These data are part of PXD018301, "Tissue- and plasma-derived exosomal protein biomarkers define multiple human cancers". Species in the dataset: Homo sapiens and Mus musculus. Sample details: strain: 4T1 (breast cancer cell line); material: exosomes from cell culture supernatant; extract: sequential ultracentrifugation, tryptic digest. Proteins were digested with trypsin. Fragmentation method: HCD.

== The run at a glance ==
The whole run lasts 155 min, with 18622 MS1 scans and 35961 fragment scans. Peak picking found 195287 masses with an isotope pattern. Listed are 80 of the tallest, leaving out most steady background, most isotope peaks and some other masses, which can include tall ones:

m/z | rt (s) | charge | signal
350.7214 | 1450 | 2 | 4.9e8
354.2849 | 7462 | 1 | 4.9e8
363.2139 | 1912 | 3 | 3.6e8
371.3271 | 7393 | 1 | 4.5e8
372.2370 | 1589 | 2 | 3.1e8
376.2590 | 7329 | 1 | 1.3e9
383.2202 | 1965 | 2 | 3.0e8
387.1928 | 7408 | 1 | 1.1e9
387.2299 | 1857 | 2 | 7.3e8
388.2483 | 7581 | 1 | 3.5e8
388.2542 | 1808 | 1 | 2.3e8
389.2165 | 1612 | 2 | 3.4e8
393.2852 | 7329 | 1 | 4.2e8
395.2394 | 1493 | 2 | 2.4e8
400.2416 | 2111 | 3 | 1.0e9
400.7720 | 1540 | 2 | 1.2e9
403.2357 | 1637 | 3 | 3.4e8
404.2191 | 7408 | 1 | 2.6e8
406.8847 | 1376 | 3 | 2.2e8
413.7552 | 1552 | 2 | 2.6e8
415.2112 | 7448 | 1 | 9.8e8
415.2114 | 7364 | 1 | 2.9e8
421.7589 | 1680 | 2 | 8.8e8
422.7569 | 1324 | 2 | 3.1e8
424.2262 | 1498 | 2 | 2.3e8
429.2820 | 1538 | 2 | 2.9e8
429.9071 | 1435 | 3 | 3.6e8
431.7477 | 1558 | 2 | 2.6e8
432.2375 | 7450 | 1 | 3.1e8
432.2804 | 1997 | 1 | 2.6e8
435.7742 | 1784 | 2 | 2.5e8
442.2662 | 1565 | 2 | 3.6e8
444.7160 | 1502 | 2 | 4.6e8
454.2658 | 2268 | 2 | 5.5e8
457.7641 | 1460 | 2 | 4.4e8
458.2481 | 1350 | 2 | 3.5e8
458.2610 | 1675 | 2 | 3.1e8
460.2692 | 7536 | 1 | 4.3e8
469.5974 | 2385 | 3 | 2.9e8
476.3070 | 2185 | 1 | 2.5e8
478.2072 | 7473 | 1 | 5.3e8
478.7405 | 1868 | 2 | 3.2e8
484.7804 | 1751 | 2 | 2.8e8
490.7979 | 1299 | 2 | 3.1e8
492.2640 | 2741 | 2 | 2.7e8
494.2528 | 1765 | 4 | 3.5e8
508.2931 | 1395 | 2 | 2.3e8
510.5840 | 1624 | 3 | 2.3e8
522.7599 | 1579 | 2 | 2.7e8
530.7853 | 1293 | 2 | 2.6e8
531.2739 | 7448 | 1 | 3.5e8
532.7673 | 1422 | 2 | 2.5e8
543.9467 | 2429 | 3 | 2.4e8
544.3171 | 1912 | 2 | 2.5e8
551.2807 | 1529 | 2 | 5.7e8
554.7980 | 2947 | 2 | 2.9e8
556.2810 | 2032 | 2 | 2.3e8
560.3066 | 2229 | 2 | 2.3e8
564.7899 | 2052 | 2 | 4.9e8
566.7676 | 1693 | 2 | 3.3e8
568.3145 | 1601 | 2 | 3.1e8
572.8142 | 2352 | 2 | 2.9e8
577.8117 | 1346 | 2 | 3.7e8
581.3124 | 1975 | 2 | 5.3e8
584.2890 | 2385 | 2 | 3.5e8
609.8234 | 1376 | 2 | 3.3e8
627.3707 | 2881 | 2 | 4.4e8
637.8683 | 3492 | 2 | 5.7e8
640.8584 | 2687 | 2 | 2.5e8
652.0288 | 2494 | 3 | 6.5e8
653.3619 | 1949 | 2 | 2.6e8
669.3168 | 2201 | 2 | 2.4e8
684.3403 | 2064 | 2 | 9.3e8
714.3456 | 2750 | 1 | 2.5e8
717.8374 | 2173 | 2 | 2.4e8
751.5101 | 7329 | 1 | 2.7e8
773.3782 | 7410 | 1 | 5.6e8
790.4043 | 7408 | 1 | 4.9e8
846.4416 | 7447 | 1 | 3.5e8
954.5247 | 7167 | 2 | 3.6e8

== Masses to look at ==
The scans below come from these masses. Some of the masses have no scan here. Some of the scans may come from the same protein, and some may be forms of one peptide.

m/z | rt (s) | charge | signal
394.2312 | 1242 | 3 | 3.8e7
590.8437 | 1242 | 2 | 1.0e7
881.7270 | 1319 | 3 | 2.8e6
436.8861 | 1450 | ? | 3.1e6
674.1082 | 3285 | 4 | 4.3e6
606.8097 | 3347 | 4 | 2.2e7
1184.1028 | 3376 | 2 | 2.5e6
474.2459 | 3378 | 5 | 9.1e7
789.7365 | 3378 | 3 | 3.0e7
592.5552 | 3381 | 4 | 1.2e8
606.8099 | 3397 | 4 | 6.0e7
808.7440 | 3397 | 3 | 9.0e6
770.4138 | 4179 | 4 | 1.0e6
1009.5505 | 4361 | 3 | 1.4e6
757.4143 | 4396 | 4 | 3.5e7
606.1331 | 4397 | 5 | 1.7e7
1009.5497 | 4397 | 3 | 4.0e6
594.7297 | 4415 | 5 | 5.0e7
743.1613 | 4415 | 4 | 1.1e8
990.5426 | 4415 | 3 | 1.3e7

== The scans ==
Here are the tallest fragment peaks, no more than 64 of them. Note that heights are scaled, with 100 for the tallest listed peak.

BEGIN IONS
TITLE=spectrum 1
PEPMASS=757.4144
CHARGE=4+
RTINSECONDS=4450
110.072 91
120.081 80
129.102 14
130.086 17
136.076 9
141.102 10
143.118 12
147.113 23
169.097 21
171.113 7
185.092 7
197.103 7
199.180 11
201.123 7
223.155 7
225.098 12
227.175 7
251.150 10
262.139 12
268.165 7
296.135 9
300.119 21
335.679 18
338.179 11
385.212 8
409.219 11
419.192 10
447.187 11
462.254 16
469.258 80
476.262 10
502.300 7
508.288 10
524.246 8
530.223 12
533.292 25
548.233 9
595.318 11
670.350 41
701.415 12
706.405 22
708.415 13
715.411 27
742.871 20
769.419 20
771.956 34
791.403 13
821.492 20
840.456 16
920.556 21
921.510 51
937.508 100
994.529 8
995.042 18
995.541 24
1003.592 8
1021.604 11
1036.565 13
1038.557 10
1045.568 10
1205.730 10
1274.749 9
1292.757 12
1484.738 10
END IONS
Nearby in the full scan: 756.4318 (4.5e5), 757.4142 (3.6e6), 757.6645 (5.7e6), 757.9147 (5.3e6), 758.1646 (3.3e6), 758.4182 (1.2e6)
Interpreted peaks: 110.07 is immonium H, 120.08 is immonium F, 129.10 is y1-H2O, 130.09 is y1-NH3, 141.10 is int PA-CO, 143.12 is int AV-CO, 147.11 is y1, 169.10 is int PA, 171.11 is int AV, 185.09 is int PS, 197.10 is int SH-CO, 199.18 is a2, 201.12 is int LS, 223.16 is int HL-CO, 225.10 is int SH, 227.18 is b2, 251.15 is int HL, 262.14 is y2, 268.17 is int PAV, 296.14 is int ASH, 300.12 is int PSD, 335.68 is y6^2, 338.18 is int SHL, 385.21 is y7^2, 409.22 is int LASH, 447.19 is int PSDF, 462.25 is y4, 469.26 is y9^2, 476.26 is int PAVHA, 502.30 is b9-H2O^2, 508.29 is b4, 533.29 is y5, 548.23 is int PSDFT, 595.32 is b5, 670.35 is y6, 706.41 is b13-H2O^2, 715.41 is b13^2, 742.87 is y14^2, 769.42 is y7, 771.96 is b14^2, 821.49 is b7, 840.46 is y8, 920.56 is b8, 921.51 is b17^2, 937.51 is y9, 995.04 is b18^2, 995.54 is b18^2 isotope, 1003.59 is b9-H2O, 1021.60 is b9, 1036.57 is b19-H2O^2, 1038.56 is y10, 1045.57 is b19^2, 1205.73 is b11, 1274.75 is b12-H2O, 1292.76 is b12, 1484.74 is y14
Proposed peptide: LLSH(cam)SLLVTLASHLPSDFTPAVHASLDK, 45% or (cam)-LLSHSLLVTLASHLPSDFTPAVHASLDK, 25%
The fragments leave the site open.
From: Hemoglobin subunit alpha (HBA, P01966, Bos taurus) (or a close relative), a common contaminant, if the peptide is right

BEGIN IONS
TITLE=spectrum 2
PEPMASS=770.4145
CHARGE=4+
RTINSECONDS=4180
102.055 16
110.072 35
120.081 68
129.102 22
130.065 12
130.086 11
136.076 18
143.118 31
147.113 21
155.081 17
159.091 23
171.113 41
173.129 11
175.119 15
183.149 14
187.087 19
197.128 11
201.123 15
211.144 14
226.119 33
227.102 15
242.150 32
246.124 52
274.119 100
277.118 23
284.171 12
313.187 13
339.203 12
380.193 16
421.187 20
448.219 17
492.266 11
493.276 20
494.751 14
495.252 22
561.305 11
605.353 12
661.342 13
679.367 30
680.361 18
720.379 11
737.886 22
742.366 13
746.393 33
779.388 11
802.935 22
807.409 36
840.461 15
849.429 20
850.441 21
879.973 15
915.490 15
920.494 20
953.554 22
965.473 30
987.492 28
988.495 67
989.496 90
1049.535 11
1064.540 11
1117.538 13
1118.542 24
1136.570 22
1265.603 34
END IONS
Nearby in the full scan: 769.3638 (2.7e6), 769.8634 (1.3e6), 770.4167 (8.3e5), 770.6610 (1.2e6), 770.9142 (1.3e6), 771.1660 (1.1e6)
Interpreted peaks: 102.06 is immonium E, 110.07 is immonium H, 129.10 is y1-H2O, 130.09 is y1-NH3, 143.12 is a2, 147.11 is y1, 171.11 is b2, 226.12 is int PGA, 242.15 is b3, 284.17 is y2, 313.19 is b4, 339.20 is int LPGA, 492.27 is y4, 605.35 is y5, 680.36 is b13-NH3^2, 720.38 is y6, 737.89 is y14^2, 746.39 is b14^2, 802.94 is b15^2, 807.41 is y7, 879.97 is b17^2, 915.49 is b18^2, 920.49 is y8, 1049.54 is y9, 1136.57 is y10
Proposed peptide: VAAALTKAVEH(cam)LDDLPGALSELSDLHAHK, 25% or VAAALTK(cam)AVEHLDDLPGALSELSDLHAHK, 15% or VAAALTKAVE(cam)HLDDLPGALSELSDLHAHK, 10% or VAAALTKAVEHLD(cam)DLPGALSELSDLHAHK, 10%
The fragments leave the site open.
From: Hemoglobin subunit alpha (HBA, P01966, Bos taurus) (or a close relative), a common contaminant, if the peptide is right

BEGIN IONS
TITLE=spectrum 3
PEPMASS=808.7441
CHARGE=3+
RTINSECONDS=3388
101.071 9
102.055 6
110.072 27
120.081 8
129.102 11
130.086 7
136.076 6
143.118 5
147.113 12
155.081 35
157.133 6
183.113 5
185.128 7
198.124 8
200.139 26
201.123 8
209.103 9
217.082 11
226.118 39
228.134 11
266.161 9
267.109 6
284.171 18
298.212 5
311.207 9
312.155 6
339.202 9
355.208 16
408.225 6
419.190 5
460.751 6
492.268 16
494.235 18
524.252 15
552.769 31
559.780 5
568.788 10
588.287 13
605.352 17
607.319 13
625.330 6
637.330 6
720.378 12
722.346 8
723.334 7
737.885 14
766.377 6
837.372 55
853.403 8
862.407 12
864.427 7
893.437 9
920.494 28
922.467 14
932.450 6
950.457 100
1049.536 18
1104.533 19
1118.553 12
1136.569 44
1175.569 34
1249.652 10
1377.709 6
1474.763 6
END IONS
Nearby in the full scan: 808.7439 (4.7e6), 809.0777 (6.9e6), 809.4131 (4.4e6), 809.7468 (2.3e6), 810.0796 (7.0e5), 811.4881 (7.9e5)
Interpreted peaks: 101.07 is a1, 102.06 is immonium E, 110.07 is immonium H, 129.10 is y1-H2O, 130.09 is y1-NH3, 147.11 is y1, 155.08 is int PG, 157.13 is int AL-CO, 183.11 is int LS-H2O, 185.13 is int AL, 200.14 is a2, 201.12 is int LS, 209.10 is int HA, 217.08 is int SE, 226.12 is int PGA, 228.13 is b2, 266.16 is y2-H2O, 267.11 is int EH, 284.17 is y2, 339.20 is int LPGA, 355.21 is y3, 419.19 is b7^2, 460.75 is y8^2, 492.27 is y4, 494.24 is b4, 552.77 is b10^2, 559.78 is y10-H2O^2, 568.79 is y10^2, 588.29 is b11^2, 605.35 is y5, 607.32 is b5, 625.33 is y11^2, 720.38 is y6, 722.35 is b6, 737.89 is y14^2, 837.37 is b7, 920.49 is y8, 922.47 is a8, 932.45 is b8-H2O, 950.46 is b8, 1049.54 is y9, 1104.53 is b10, 1118.55 is y10-H2O, 1136.57 is y10, 1175.57 is b11, 1249.65 is y11, 1377.71 is y13, 1474.76 is y14
Proposed peptide: (cam)-AVEHLDDLPGALSELSDLHAHK, 70%
From: Hemoglobin subunit alpha (HBA, P01966, Bos taurus) (or a close relative), a common contaminant, if the peptide is right

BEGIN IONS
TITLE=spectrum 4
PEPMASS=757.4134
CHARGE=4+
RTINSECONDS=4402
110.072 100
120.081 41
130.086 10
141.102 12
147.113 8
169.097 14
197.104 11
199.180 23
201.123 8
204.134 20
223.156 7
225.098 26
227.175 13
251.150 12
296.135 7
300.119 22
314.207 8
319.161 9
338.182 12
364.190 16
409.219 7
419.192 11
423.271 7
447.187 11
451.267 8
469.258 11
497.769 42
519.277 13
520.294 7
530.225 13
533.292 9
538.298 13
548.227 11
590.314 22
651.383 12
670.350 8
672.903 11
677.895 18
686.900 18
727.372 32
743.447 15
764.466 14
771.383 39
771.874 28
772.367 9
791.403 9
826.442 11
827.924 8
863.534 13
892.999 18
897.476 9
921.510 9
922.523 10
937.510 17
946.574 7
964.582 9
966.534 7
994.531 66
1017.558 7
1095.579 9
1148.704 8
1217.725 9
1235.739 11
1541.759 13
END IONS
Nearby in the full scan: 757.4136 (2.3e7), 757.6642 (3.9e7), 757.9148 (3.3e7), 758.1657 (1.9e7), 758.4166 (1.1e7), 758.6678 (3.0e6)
Interpreted peaks: 110.07 is immonium H, 120.08 is immonium F, 130.09 is y1-NH3, 141.10 is int PA-CO, 147.11 is y1, 169.10 is int PA, 197.10 is int SH-CO, 199.18 is a2, 201.12 is int LS, 223.16 is int HL-CO, 225.10 is int SH, 227.18 is b2, 251.15 is int HL, 296.14 is int ASH, 300.12 is int PSD, 314.21 is b3, 319.16 is y2, 338.18 is int LSH, 364.19 is y6^2, 409.22 is int LASH, 423.27 is a4, 447.19 is int PSDF, 451.27 is b4, 497.77 is y9^2, 519.28 is y4, 538.30 is b5, 590.31 is y5, 651.38 is b6, 677.90 is b13-H2O^2, 686.90 is b13^2, 727.37 is y6, 743.45 is b14^2, 764.47 is b7, 771.38 is y14^2, 826.44 is y7, 827.92 is y15^2, 863.53 is b8, 893.00 is b17^2, 897.48 is y8, 946.57 is b9-H2O, 964.58 is b9, 966.53 is b18^2, 994.53 is y9, 1095.58 is y10, 1148.70 is b11, 1217.73 is b12-H2O, 1235.74 is b12, 1541.76 is y14
Proposed peptide: LLSHSLLVTLASHLPSDFTPAVHASLD(cam)K, 65% or LLSHSLLVTLASHLPSDFTPAVHASLDK(cam), 10%
The fragments leave the site open.
From: Hemoglobin subunit alpha (HBA, P01966, Bos taurus) (or a close relative), a common contaminant, if the peptide is right

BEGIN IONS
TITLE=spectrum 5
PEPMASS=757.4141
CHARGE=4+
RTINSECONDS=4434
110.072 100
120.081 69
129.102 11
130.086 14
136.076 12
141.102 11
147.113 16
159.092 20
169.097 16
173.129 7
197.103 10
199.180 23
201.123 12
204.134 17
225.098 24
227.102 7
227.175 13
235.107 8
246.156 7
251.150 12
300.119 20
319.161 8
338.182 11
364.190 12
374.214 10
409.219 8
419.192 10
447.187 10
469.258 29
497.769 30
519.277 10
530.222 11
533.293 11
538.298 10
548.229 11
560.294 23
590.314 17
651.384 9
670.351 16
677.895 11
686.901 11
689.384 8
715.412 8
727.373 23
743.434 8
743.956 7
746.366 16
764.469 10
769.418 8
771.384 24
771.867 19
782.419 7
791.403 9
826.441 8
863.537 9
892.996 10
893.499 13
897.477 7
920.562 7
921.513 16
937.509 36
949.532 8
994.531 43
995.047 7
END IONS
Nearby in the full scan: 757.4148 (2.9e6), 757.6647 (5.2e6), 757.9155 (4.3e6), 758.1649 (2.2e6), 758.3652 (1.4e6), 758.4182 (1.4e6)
Interpreted peaks: 110.07 is immonium H, 120.08 is immonium F, 129.10 is y1-H2O, 130.09 is y1-NH3, 141.10 is int PA-CO, 147.11 is y1, 169.10 is int PA, 173.13 is int LS-CO, 197.10 is int SH-CO, 199.18 is a2, 201.12 is int LS, 225.10 is int SH, 227.18 is b2, 251.15 is int HL, 300.12 is int PSD, 319.16 is y2, 338.18 is int LSH, 364.19 is y6^2, 409.22 is int LASH, 447.19 is int PSDF, 497.77 is y9^2, 519.28 is y4, 538.30 is b5, 590.31 is y5, 651.38 is b6, 677.90 is b13-H2O^2, 686.90 is b13^2, 727.37 is y6, 764.47 is b7, 771.38 is y14^2, 826.44 is y7, 863.54 is b8, 893.00 is b17^2, 893.50 is b17^2 isotope, 897.48 is y8, 994.53 is y9
Proposed peptide: LLSHSLLVTLASHLPSDFTPAVHASLD(cam)K, 70%
From: Hemoglobin subunit alpha (HBA, P01966, Bos taurus) (or a close relative), a common contaminant, if the peptide is right

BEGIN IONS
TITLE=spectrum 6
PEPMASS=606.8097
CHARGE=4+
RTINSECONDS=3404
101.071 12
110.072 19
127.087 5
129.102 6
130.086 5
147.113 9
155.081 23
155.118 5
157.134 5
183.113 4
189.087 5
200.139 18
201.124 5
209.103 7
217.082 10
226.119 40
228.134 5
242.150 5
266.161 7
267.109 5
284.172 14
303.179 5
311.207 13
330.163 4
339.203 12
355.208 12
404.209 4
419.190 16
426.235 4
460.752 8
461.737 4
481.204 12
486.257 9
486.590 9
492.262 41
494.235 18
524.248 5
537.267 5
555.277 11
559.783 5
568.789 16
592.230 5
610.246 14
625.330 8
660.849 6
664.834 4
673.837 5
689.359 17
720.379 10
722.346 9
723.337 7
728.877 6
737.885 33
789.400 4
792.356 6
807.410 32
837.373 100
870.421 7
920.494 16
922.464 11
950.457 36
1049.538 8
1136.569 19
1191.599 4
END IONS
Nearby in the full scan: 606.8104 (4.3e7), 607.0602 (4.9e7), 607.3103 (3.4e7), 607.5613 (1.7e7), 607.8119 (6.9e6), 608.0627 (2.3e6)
Interpreted peaks: 101.07 is a1, 110.07 is immonium H, 127.09 is int PG-CO, 129.10 is y1-H2O, 130.09 is y1-NH3, 147.11 is y1, 155.08 is int PG, 183.11 is int LS-H2O, 189.09 is int SE-CO, 200.14 is a2, 201.12 is int LS, 209.10 is int HA, 217.08 is int SE, 226.12 is int PGA, 228.13 is b2, 242.15 is int GAL, 266.16 is y2-H2O, 267.11 is int EH, 284.17 is y2, 303.18 is y5^2, 330.16 is int LSE, 339.20 is int LPGA, 355.21 is y3, 404.21 is y7^2, 419.19 is b7^2, 426.24 is int PGALS, 460.75 is y8^2, 481.20 is int HLDD, 494.24 is b4, 555.28 is int PGALSE, 559.78 is y10-H2O^2, 568.79 is y10^2, 625.33 is y11^2, 660.85 is y12^2, 689.36 is y13^2, 720.38 is y6, 722.35 is b6, 728.88 is y14-H2O^2, 737.89 is y14^2, 789.40 is y7-H2O, 807.41 is y7, 837.37 is b7, 920.49 is y8, 922.46 is a8, 950.46 is b8, 1049.54 is y9, 1136.57 is y10
Proposed peptide: (cam)-AVEHLDDLPGALSELSDLHAHK, 65%
From: Hemoglobin subunit alpha (HBA, P01966, Bos taurus) (or a close relative), a common contaminant, if the peptide is right

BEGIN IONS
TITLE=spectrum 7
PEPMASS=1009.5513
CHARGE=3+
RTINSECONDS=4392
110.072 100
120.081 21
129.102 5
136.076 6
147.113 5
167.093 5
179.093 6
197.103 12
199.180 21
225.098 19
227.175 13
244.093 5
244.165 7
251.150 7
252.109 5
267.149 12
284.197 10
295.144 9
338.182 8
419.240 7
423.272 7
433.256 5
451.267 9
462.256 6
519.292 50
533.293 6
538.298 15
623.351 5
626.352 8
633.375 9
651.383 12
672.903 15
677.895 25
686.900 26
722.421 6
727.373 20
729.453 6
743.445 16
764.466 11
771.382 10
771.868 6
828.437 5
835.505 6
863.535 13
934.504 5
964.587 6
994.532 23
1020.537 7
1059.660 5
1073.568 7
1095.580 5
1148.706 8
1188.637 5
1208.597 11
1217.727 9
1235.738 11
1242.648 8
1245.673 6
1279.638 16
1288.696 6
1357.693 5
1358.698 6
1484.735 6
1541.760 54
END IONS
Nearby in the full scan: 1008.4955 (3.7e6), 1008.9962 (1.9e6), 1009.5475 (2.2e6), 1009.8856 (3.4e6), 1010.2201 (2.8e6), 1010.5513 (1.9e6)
Interpreted peaks: 110.07 is immonium H, 120.08 is immonium F, 129.10 is y1-H2O, 147.11 is y1, 197.10 is int SH-CO, 199.18 is a2, 225.10 is int SH, 227.18 is b2, 251.15 is int HL, 267.15 is y5^2, 338.18 is int LSH, 423.27 is a4, 433.26 is b4-H2O, 451.27 is b4, 462.26 is y4, 533.29 is y5, 538.30 is b5, 633.38 is b6-H2O, 651.38 is b6, 677.90 is b13-H2O^2, 686.90 is b13^2, 727.37 is y6, 743.45 is b14^2, 764.47 is b7, 771.38 is y14^2, 863.54 is b8, 964.59 is b9, 994.53 is y9, 1059.66 is b10-H2O, 1095.58 is y10, 1148.71 is b11, 1188.64 is y22^2, 1217.73 is b12-H2O, 1235.74 is b12, 1242.65 is y11, 1288.70 is y24^2, 1541.76 is y14
Proposed peptide: LLSHSLLVTLASHLPSDFTPAVH(cam)ASLDK, 90%
From: Hemoglobin subunit alpha (HBA, P01966, Bos taurus) (or a close relative), a common contaminant

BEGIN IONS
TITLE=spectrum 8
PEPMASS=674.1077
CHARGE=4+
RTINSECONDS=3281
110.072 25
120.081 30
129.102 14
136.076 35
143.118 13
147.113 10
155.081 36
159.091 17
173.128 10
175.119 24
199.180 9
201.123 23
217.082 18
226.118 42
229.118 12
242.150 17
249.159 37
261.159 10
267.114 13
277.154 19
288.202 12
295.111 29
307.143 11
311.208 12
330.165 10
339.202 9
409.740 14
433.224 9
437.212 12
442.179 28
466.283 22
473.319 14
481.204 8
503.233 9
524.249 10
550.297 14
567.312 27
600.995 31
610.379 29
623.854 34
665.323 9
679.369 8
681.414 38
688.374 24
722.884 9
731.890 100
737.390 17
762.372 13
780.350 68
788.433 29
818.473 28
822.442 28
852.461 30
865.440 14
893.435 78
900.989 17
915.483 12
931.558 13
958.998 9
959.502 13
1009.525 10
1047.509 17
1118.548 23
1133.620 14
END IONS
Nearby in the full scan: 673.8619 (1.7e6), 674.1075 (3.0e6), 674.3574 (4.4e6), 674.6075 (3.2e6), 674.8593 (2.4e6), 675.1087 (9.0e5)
Interpreted peaks: 110.07 is immonium H, 143.12 is a2, 155.08 is int PG, 173.13 is int LS-CO, 175.12 is y1, 201.12 is int LS, 217.08 is int SE, 226.12 is int PGA, 229.12 is int VE, 242.15 is int GAL, 288.20 is y2, 330.17 is int LSE, 339.20 is int LPGA, 409.74 is y6^2, 437.21 is b4, 466.28 is y7^2, 473.32 is y3, 481.20 is int HLDD, 550.30 is b5, 567.31 is y9^2, 601.00 is y16^3, 610.38 is y4, 623.85 is y10^2, 665.32 is b6, 679.37 is y11-H2O^2, 681.41 is y5, 688.37 is y11^2, 722.88 is y12-H2O^2, 731.89 is y12^2, 780.35 is b7, 788.43 is y13^2, 818.47 is y6, 852.46 is y15^2, 865.44 is a8, 893.44 is b8, 900.99 is y16^2, 931.56 is y7, 1047.51 is b10, 1118.55 is b11, 1133.62 is y9
Proposed peptide: AVEHLDDLPGALSELSDLHAHK(cam)LR, 80% or AVEHLDDLPGALSELSDLHAH(cam)KLR, 10%
The fragments leave the site open.
From: Hemoglobin subunit alpha (HBA, P01966, Bos taurus) (or a close relative), a common contaminant

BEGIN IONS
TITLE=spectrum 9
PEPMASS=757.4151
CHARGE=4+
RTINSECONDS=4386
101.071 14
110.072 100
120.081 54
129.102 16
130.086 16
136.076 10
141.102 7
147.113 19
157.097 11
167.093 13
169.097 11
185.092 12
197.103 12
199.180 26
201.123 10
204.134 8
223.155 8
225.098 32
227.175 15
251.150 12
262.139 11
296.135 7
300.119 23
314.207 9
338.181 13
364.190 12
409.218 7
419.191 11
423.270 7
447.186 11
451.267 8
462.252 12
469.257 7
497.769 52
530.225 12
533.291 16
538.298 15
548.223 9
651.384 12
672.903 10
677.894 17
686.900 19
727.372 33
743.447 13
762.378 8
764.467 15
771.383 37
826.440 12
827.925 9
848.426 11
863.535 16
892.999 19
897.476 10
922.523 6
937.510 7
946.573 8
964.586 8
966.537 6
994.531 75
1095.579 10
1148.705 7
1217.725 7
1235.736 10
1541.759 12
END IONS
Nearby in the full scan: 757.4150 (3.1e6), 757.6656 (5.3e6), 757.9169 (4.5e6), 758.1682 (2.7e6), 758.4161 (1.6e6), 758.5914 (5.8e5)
The same neutral mass as scan 7, at another charge and at about the same time. Recurring here: scan 7's y1, y4, y5, y6, y9, y10, y14 and y14^2.
Interpreted peaks: 110.07 is immonium H, 120.08 is immonium F, 129.10 is y1-H2O, 130.09 is y1-NH3, 141.10 is int PA-CO, 147.11 is y1, 157.10 is int PS-CO, 169.10 is int PA, 185.09 is int PS, 197.10 is int SH-CO, 199.18 is a2, 201.12 is int LS, 223.16 is int HL-CO, 225.10 is int SH, 227.18 is b2, 251.15 is int HL, 262.14 is y2, 296.14 is int ASH, 300.12 is int PSD, 314.21 is b3, 338.18 is int LSH, 364.19 is y6^2, 409.22 is int LASH, 423.27 is b8-H2O^2, 447.19 is int PSDF, 451.27 is b4, 462.25 is y4, 497.77 is y9^2, 533.29 is y5, 538.30 is b5, 651.38 is b6, 677.89 is b13-H2O^2, 686.90 is b13^2, 727.37 is y6, 743.45 is b14^2, 762.38 is y14-H2O^2, 764.47 is b7, 771.38 is y14^2, 826.44 is y7, 827.93 is y15^2, 863.54 is b8, 893.00 is b17^2, 897.48 is y8, 946.57 is b9-H2O, 964.59 is b9, 966.54 is b18^2, 994.53 is y9, 1095.58 is y10, 1148.71 is b11, 1217.73 is b12-H2O, 1235.74 is b12, 1541.76 is y14
Proposed peptide: LLSHSLLVTLASHLPSDFTPAVH(cam)ASLDK, 90%
From: Hemoglobin subunit alpha (HBA, P01966, Bos taurus) (or a close relative), a common contaminant

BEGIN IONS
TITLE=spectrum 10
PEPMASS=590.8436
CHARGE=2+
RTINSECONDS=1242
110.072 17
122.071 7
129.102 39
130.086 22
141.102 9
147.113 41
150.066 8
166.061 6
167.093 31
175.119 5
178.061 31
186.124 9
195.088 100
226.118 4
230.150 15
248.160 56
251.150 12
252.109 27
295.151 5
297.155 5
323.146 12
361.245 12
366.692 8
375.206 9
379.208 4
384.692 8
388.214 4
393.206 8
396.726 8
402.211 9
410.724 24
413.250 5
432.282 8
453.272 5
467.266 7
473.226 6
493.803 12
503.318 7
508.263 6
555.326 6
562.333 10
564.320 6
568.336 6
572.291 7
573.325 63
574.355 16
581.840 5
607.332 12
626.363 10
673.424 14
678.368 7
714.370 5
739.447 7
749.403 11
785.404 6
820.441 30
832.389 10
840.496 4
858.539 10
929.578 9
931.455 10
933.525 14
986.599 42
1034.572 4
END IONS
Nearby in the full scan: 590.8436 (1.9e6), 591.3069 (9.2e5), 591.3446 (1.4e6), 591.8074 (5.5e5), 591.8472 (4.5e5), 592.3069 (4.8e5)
Interpreted peaks: 110.07 is immonium H, 129.10 is y1-H2O, 130.09 is y1-NH3, 147.11 is y1, 167.09 is a2, 195.09 is b2, 230.15 is y2-H2O, 248.16 is y2, 252.11 is b3, 295.15 is a4, 323.15 is b4, 361.25 is y3, 366.69 is b8-NH3^2, 375.21 is b8^2, 402.21 is b9-NH3^2, 410.72 is b9^2, 413.25 is int GAK(cam)V, 432.28 is y4, 467.27 is b10^2, 493.80 is y10^2, 503.32 is y5, 508.26 is b5, 562.33 is y11^2, 574.36 is y6, 581.84 is parent-H2O^2, 607.33 is b6, 673.42 is y7, 678.37 is b7, 749.40 is b8, 820.44 is b9, 858.54 is y8, 929.58 is y9, 933.53 is b10, 986.60 is y10, 1034.57 is b11
Proposed peptide: GHGAK(cam)VAAALTK, 90%
From: Hemoglobin subunit alpha (HBA, P01966, Bos taurus) (or a close relative), a common contaminant

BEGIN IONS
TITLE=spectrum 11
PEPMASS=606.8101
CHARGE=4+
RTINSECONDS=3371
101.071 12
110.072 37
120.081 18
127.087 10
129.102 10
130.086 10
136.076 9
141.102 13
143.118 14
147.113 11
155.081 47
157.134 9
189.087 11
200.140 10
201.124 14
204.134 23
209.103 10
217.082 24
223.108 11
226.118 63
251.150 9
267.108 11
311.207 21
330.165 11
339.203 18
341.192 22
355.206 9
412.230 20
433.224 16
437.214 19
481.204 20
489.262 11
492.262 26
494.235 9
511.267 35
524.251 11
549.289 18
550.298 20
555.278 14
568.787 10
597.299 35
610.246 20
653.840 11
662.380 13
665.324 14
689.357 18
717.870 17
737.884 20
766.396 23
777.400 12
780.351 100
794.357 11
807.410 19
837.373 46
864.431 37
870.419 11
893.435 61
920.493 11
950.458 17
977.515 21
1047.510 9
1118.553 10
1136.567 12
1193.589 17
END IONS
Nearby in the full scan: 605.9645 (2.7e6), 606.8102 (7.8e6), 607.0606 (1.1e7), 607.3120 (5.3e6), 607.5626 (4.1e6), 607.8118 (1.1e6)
Interpreted peaks: 110.07 is immonium H, 127.09 is int PG-CO, 129.10 is y1-H2O, 130.09 is y1-NH3, 143.12 is a2, 147.11 is y1, 155.08 is int PG, 189.09 is int SE-CO, 201.12 is int LS, 209.10 is int HA, 217.08 is int SE, 226.12 is int PGA, 251.15 is int HL, 267.11 is int EH, 330.17 is int LSE, 339.20 is int LPGA, 341.19 is y2, 412.23 is y3, 437.21 is b4, 481.20 is int HLDD, 489.26 is y8^2, 511.27 is y14^3, 549.29 is y4, 550.30 is b5, 555.28 is int PGALSE, 597.30 is y10^2, 653.84 is y11^2, 665.32 is b6, 689.36 is y12^2, 717.87 is y13^2, 766.40 is y14^2, 777.40 is y6, 780.35 is b7, 864.43 is y7, 893.44 is b8, 977.52 is y8, 1047.51 is b10, 1118.55 is b11, 1193.59 is y10
Proposed peptide: AVEHLDDLPGALSELSDLHAH(cam)K, 70%
From: Hemoglobin subunit alpha (HBA, P01966, Bos taurus) (or a close relative), a common contaminant, if the peptide is right

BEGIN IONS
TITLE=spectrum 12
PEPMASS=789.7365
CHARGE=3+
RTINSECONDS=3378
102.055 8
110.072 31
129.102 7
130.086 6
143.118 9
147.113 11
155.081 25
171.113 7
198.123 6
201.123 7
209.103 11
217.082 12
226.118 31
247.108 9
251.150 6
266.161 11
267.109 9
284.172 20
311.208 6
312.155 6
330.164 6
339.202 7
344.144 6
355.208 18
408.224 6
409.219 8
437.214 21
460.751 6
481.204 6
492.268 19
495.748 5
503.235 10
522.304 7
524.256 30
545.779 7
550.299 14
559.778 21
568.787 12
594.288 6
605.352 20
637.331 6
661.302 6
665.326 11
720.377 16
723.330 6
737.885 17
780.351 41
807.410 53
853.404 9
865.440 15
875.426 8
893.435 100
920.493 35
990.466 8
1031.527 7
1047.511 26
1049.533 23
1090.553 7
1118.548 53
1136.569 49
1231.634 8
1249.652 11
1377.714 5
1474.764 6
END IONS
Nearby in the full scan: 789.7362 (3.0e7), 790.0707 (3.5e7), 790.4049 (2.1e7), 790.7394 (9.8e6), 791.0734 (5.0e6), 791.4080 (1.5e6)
Interpreted peaks: 102.06 is immonium E, 110.07 is immonium H, 129.10 is y1-H2O, 130.09 is y1-NH3, 143.12 is a2, 147.11 is y1, 155.08 is int PG, 171.11 is b2, 201.12 is int LS, 209.10 is int HA, 217.08 is int SE, 226.12 is int PGA, 251.15 is int HL, 266.16 is y2-H2O, 267.11 is int EH, 284.17 is y2, 312.16 is int LSE-H2O, 330.16 is int LSE, 339.20 is int LPGA, 344.14 is int LDD, 355.21 is y3, 409.22 is a4, 437.21 is b4, 460.75 is y8^2, 481.20 is int HLDD, 492.27 is y4, 495.75 is b9^2, 522.30 is a5, 524.26 is b10^2, 550.30 is b5, 559.78 is b11^2, 568.79 is y10^2, 605.35 is y5, 637.33 is a6, 665.33 is b6, 720.38 is y6, 737.89 is y14^2, 780.35 is b7, 807.41 is y7, 865.44 is a8, 875.43 is b8-H2O, 893.44 is b8, 920.49 is y8, 1031.53 is y9-H2O, 1047.51 is b10, 1049.53 is y9, 1090.55 is a11, 1118.55 is b11, 1136.57 is y10, 1231.63 is b12, 1249.65 is y11, 1377.71 is y13, 1474.76 is y14
Proposed peptide: AVEHLDDLPGALSELSDLHAHK, 99%
From: Hemoglobin subunit alpha (HBA, P01966, Bos taurus) (or a close relative), a common contaminant

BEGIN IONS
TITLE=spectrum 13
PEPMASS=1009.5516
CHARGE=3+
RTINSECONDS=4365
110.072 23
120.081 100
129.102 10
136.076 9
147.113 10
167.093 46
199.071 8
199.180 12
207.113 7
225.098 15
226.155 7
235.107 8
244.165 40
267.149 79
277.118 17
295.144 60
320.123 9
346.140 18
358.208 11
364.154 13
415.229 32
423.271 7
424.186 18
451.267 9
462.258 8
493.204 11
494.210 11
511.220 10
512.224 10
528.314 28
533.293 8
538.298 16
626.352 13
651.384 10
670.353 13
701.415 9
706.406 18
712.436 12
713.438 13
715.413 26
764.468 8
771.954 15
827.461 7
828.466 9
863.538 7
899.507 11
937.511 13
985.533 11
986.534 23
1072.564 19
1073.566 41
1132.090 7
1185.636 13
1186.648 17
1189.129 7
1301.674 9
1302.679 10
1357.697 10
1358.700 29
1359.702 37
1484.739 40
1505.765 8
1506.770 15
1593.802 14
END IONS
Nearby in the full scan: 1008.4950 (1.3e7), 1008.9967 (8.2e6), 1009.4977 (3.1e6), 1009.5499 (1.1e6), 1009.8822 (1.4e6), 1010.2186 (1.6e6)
Interpreted peaks: 110.07 is immonium H, 120.08 is immonium F, 129.10 is y1-H2O, 147.11 is y1, 199.18 is a2, 225.10 is int SH, 267.15 is y5^2, 423.27 is b8-H2O^2, 451.27 is b4, 462.26 is y4, 533.29 is y5, 538.30 is b5, 651.38 is b6, 670.35 is y6, 706.41 is b13-H2O^2, 715.41 is b13^2, 764.47 is b7, 771.95 is b14^2, 863.54 is b8, 937.51 is y9, 1132.09 is y21^2, 1185.64 is y11, 1186.65 is y11 isotope, 1484.74 is y14
Proposed peptide: LLSHSLLVTLASH(cam)LPSDFTPAVHASLDK, 35%
From: Hemoglobin subunit alpha (HBA, P01966, Bos taurus) (or a close relative), a common contaminant, if the peptide is right

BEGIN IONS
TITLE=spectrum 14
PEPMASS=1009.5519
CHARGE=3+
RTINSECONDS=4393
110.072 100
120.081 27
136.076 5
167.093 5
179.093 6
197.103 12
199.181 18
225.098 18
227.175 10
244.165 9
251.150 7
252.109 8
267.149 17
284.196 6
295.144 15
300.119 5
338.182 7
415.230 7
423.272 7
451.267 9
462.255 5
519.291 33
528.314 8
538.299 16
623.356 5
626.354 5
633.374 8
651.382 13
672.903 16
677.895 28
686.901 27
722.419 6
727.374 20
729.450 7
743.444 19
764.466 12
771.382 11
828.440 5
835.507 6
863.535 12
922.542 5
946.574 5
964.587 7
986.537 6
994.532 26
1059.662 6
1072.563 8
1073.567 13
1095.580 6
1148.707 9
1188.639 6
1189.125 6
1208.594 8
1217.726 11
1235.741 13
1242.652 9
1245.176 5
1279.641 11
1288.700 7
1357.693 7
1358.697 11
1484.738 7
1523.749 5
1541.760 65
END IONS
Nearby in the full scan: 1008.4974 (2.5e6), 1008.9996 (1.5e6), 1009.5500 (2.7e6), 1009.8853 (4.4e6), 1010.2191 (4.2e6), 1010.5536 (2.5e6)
Same precursor as scan 7 and at about the same time. Recurring here: that scan's y6, y9, y10, y11, y14, y14^2, y22^2 and y24^2.
Interpreted peaks: 110.07 is immonium H, 120.08 is immonium F, 197.10 is int SH-CO, 199.18 is a2, 225.10 is int SH, 227.18 is b2, 251.15 is int HL, 267.15 is y5^2, 300.12 is int PSD, 338.18 is int LSH, 423.27 is a4, 451.27 is b4, 462.26 is y4, 538.30 is b5, 633.37 is b6-H2O, 651.38 is b6, 677.90 is b13-H2O^2, 686.90 is b13^2, 727.37 is y6, 743.44 is b14^2, 764.47 is b7, 771.38 is y14^2, 863.54 is b8, 946.57 is b9-H2O, 964.59 is b9, 994.53 is y9, 1059.66 is b10-H2O, 1095.58 is y10, 1148.71 is b11, 1188.64 is y22^2, 1217.73 is b12-H2O, 1235.74 is b12, 1242.65 is y11, 1245.18 is y23^2, 1288.70 is y24^2, 1523.75 is y14-H2O, 1541.76 is y14
Proposed peptide: LLSHSLLVTLASHLPSDFTPAVH(cam)ASLDK, 85%
From: Hemoglobin subunit alpha (HBA, P01966, Bos taurus) (or a close relative), a common contaminant

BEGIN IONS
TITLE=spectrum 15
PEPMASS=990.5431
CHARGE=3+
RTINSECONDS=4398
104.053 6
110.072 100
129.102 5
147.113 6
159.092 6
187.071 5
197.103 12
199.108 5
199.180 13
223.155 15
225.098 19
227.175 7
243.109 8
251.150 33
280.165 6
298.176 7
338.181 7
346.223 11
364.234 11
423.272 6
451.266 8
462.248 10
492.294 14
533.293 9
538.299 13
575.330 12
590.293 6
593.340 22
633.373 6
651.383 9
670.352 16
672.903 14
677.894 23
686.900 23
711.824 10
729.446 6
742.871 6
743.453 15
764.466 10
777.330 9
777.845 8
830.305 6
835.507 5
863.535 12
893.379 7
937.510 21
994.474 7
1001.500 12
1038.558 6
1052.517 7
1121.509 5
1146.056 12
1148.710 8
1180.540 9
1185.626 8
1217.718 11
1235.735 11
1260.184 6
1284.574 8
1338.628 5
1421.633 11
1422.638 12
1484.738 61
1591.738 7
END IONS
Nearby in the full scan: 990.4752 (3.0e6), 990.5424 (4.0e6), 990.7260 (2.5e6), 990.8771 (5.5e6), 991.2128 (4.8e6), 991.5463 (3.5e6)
Relative to scan 9, the neutral mass is about 57.02 Da lighter. Shared peaks include that scan's b6, b7, b8, b11, b12, b13^2, y1 and y5. Moved by the same mass, divided by the ion's charge: that scan's y6 to 670.35, y9 to 937.51, y10 to 1038.56, y14 to 1484.74, y14^2 to 742.87.
Interpreted peaks: 110.07 is immonium H, 129.10 is y1-H2O, 147.11 is y1, 197.10 is int SH-CO, 199.11 is int TP, 199.18 is a2, 223.16 is int HL-CO, 225.10 is int SH, 227.18 is b2, 251.15 is int HL, 280.17 is int LPS-H2O, 298.18 is int LPS, 338.18 is int LSH, 423.27 is a4, 451.27 is b4, 533.29 is y5, 538.30 is b5, 633.37 is b6-H2O, 651.38 is b6, 670.35 is y6, 677.89 is b13-H2O^2, 686.90 is b13^2, 742.87 is y14^2, 764.47 is b7, 863.54 is b8, 937.51 is y9, 1038.56 is y10, 1148.71 is b11, 1185.63 is y11, 1217.72 is b12-H2O, 1235.74 is b12, 1260.18 is y24^2, 1484.74 is y14
Proposed peptide: LLSHSLLVTLASHLPSDFTPAVHASLDK, 99%
From: Hemoglobin subunit alpha (HBA, P01966, Bos taurus) (or a close relative), a common contaminant

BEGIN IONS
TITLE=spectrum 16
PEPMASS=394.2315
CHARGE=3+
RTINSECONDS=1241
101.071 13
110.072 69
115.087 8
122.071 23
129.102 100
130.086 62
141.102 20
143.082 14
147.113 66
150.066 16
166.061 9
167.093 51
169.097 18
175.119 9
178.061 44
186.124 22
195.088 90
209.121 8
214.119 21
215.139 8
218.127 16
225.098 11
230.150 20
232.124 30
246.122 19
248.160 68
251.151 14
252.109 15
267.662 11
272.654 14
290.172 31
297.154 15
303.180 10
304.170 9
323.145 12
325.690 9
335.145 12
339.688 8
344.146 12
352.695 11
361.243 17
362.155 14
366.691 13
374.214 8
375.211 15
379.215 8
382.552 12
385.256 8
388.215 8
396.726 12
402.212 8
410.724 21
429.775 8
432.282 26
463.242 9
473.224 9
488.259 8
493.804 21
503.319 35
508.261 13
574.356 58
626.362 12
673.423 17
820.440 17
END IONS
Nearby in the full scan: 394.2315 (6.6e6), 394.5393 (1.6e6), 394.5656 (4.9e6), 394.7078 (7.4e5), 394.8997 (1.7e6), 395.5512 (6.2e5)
Same neutral mass as scan 10, at another charge and at about the same time. Shared peaks include scan 10's y1, y2, y3, y4, y5, y6, y7 and y10^2.
Interpreted peaks: 110.07 is immonium H, 115.09 is int AA-CO, 129.10 is y1-H2O, 130.09 is y1-NH3, 143.08 is int AA, 147.11 is y1, 167.09 is a2, 195.09 is b2, 214.12 is int AAA, 215.14 is int LT, 230.15 is y2-H2O, 246.12 is b5-NH3^2, 248.16 is y2, 252.11 is b3, 304.17 is b6^2, 323.15 is b4, 339.69 is b7^2, 361.24 is y3, 366.69 is b8-NH3^2, 375.21 is b8^2, 402.21 is b9-NH3^2, 410.72 is b9^2, 429.78 is y8^2, 432.28 is y4, 493.80 is y10^2, 503.32 is y5, 508.26 is b5, 574.36 is y6, 673.42 is y7, 820.44 is b9
Proposed peptide: GHGAK(cam)VAAALTK, 90%
From: Hemoglobin subunit alpha (HBA, P01966, Bos taurus) (or a close relative), a common contaminant

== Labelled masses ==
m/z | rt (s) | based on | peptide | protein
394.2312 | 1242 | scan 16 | GHGAK(cam)VAAALTK | HBA of Bos taurus (or a close relative), a contaminant
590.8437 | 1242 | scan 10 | GHGAK(cam)VAAALTK | HBA of Bos taurus (or a close relative), a contaminant
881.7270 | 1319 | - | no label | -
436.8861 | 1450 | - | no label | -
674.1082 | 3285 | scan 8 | AVEHLDDLPGALSELSDLHAHK(cam)LR (site uncertain) | HBA of Bos taurus (or a close relative), a contaminant
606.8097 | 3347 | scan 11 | AVEHLDDLPGALSELSDLHAH(cam)K (uncertain) | HBA of Bos taurus (or a close relative), a contaminant, if the peptide is right
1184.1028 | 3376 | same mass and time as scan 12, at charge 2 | AVEHLDDLPGALSELSDLHAHK | HBA of Bos taurus (or a close relative), a contaminant
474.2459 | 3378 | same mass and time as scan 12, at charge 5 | AVEHLDDLPGALSELSDLHAHK | HBA of Bos taurus (or a close relative), a contaminant
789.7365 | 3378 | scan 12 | AVEHLDDLPGALSELSDLHAHK | HBA of Bos taurus (or a close relative), a contaminant
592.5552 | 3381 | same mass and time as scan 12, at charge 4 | AVEHLDDLPGALSELSDLHAHK | HBA of Bos taurus (or a close relative), a contaminant
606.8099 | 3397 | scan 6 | (cam)-AVEHLDDLPGALSELSDLHAHK (uncertain) | HBA of Bos taurus (or a close relative), a contaminant, if the peptide is right
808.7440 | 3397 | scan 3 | (cam)-AVEHLDDLPGALSELSDLHAHK (uncertain) | HBA of Bos taurus (or a close relative), a contaminant, if the peptide is right
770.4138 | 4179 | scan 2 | VAAALTKAVEH(cam)LDDLPGALSELSDLHAHK (only a guess) | HBA of Bos taurus (or a close relative), a contaminant, if the peptide is right
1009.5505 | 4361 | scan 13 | LLSHSLLVTLASH(cam)LPSDFTPAVHASLDK (only a guess) | HBA of Bos taurus (or a close relative), a contaminant, if the peptide is right
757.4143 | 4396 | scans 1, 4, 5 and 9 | LLSHSLLVTLASHLPSDFTPAVH(cam)ASLDK | HBA of Bos taurus (or a close relative), a contaminant
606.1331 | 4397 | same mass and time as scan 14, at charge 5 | LLSHSLLVTLASHLPSDFTPAVH(cam)ASLDK | HBA of Bos taurus (or a close relative), a contaminant
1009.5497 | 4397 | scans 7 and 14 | LLSHSLLVTLASHLPSDFTPAVH(cam)ASLDK | HBA of Bos taurus (or a close relative), a contaminant
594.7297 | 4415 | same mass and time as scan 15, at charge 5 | LLSHSLLVTLASHLPSDFTPAVHASLDK | HBA of Bos taurus (or a close relative), a contaminant
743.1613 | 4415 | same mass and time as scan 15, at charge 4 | LLSHSLLVTLASHLPSDFTPAVHASLDK | HBA of Bos taurus (or a close relative), a contaminant
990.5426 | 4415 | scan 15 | LLSHSLLVTLASHLPSDFTPAVHASLDK | HBA of Bos taurus (or a close relative), a contaminant

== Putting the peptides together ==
- Scans 7, 8, 9, 10, 12, 14, 15 and 16: 4 peptides of Hemoglobin subunit alpha (HBA, P01966, Bos taurus), a common contaminant. These scans cover residues 58-93 and 101-128 of its 142 residues. Scans 1, 2, 3, 4, 5, 6, 11 and 13 may belong here too.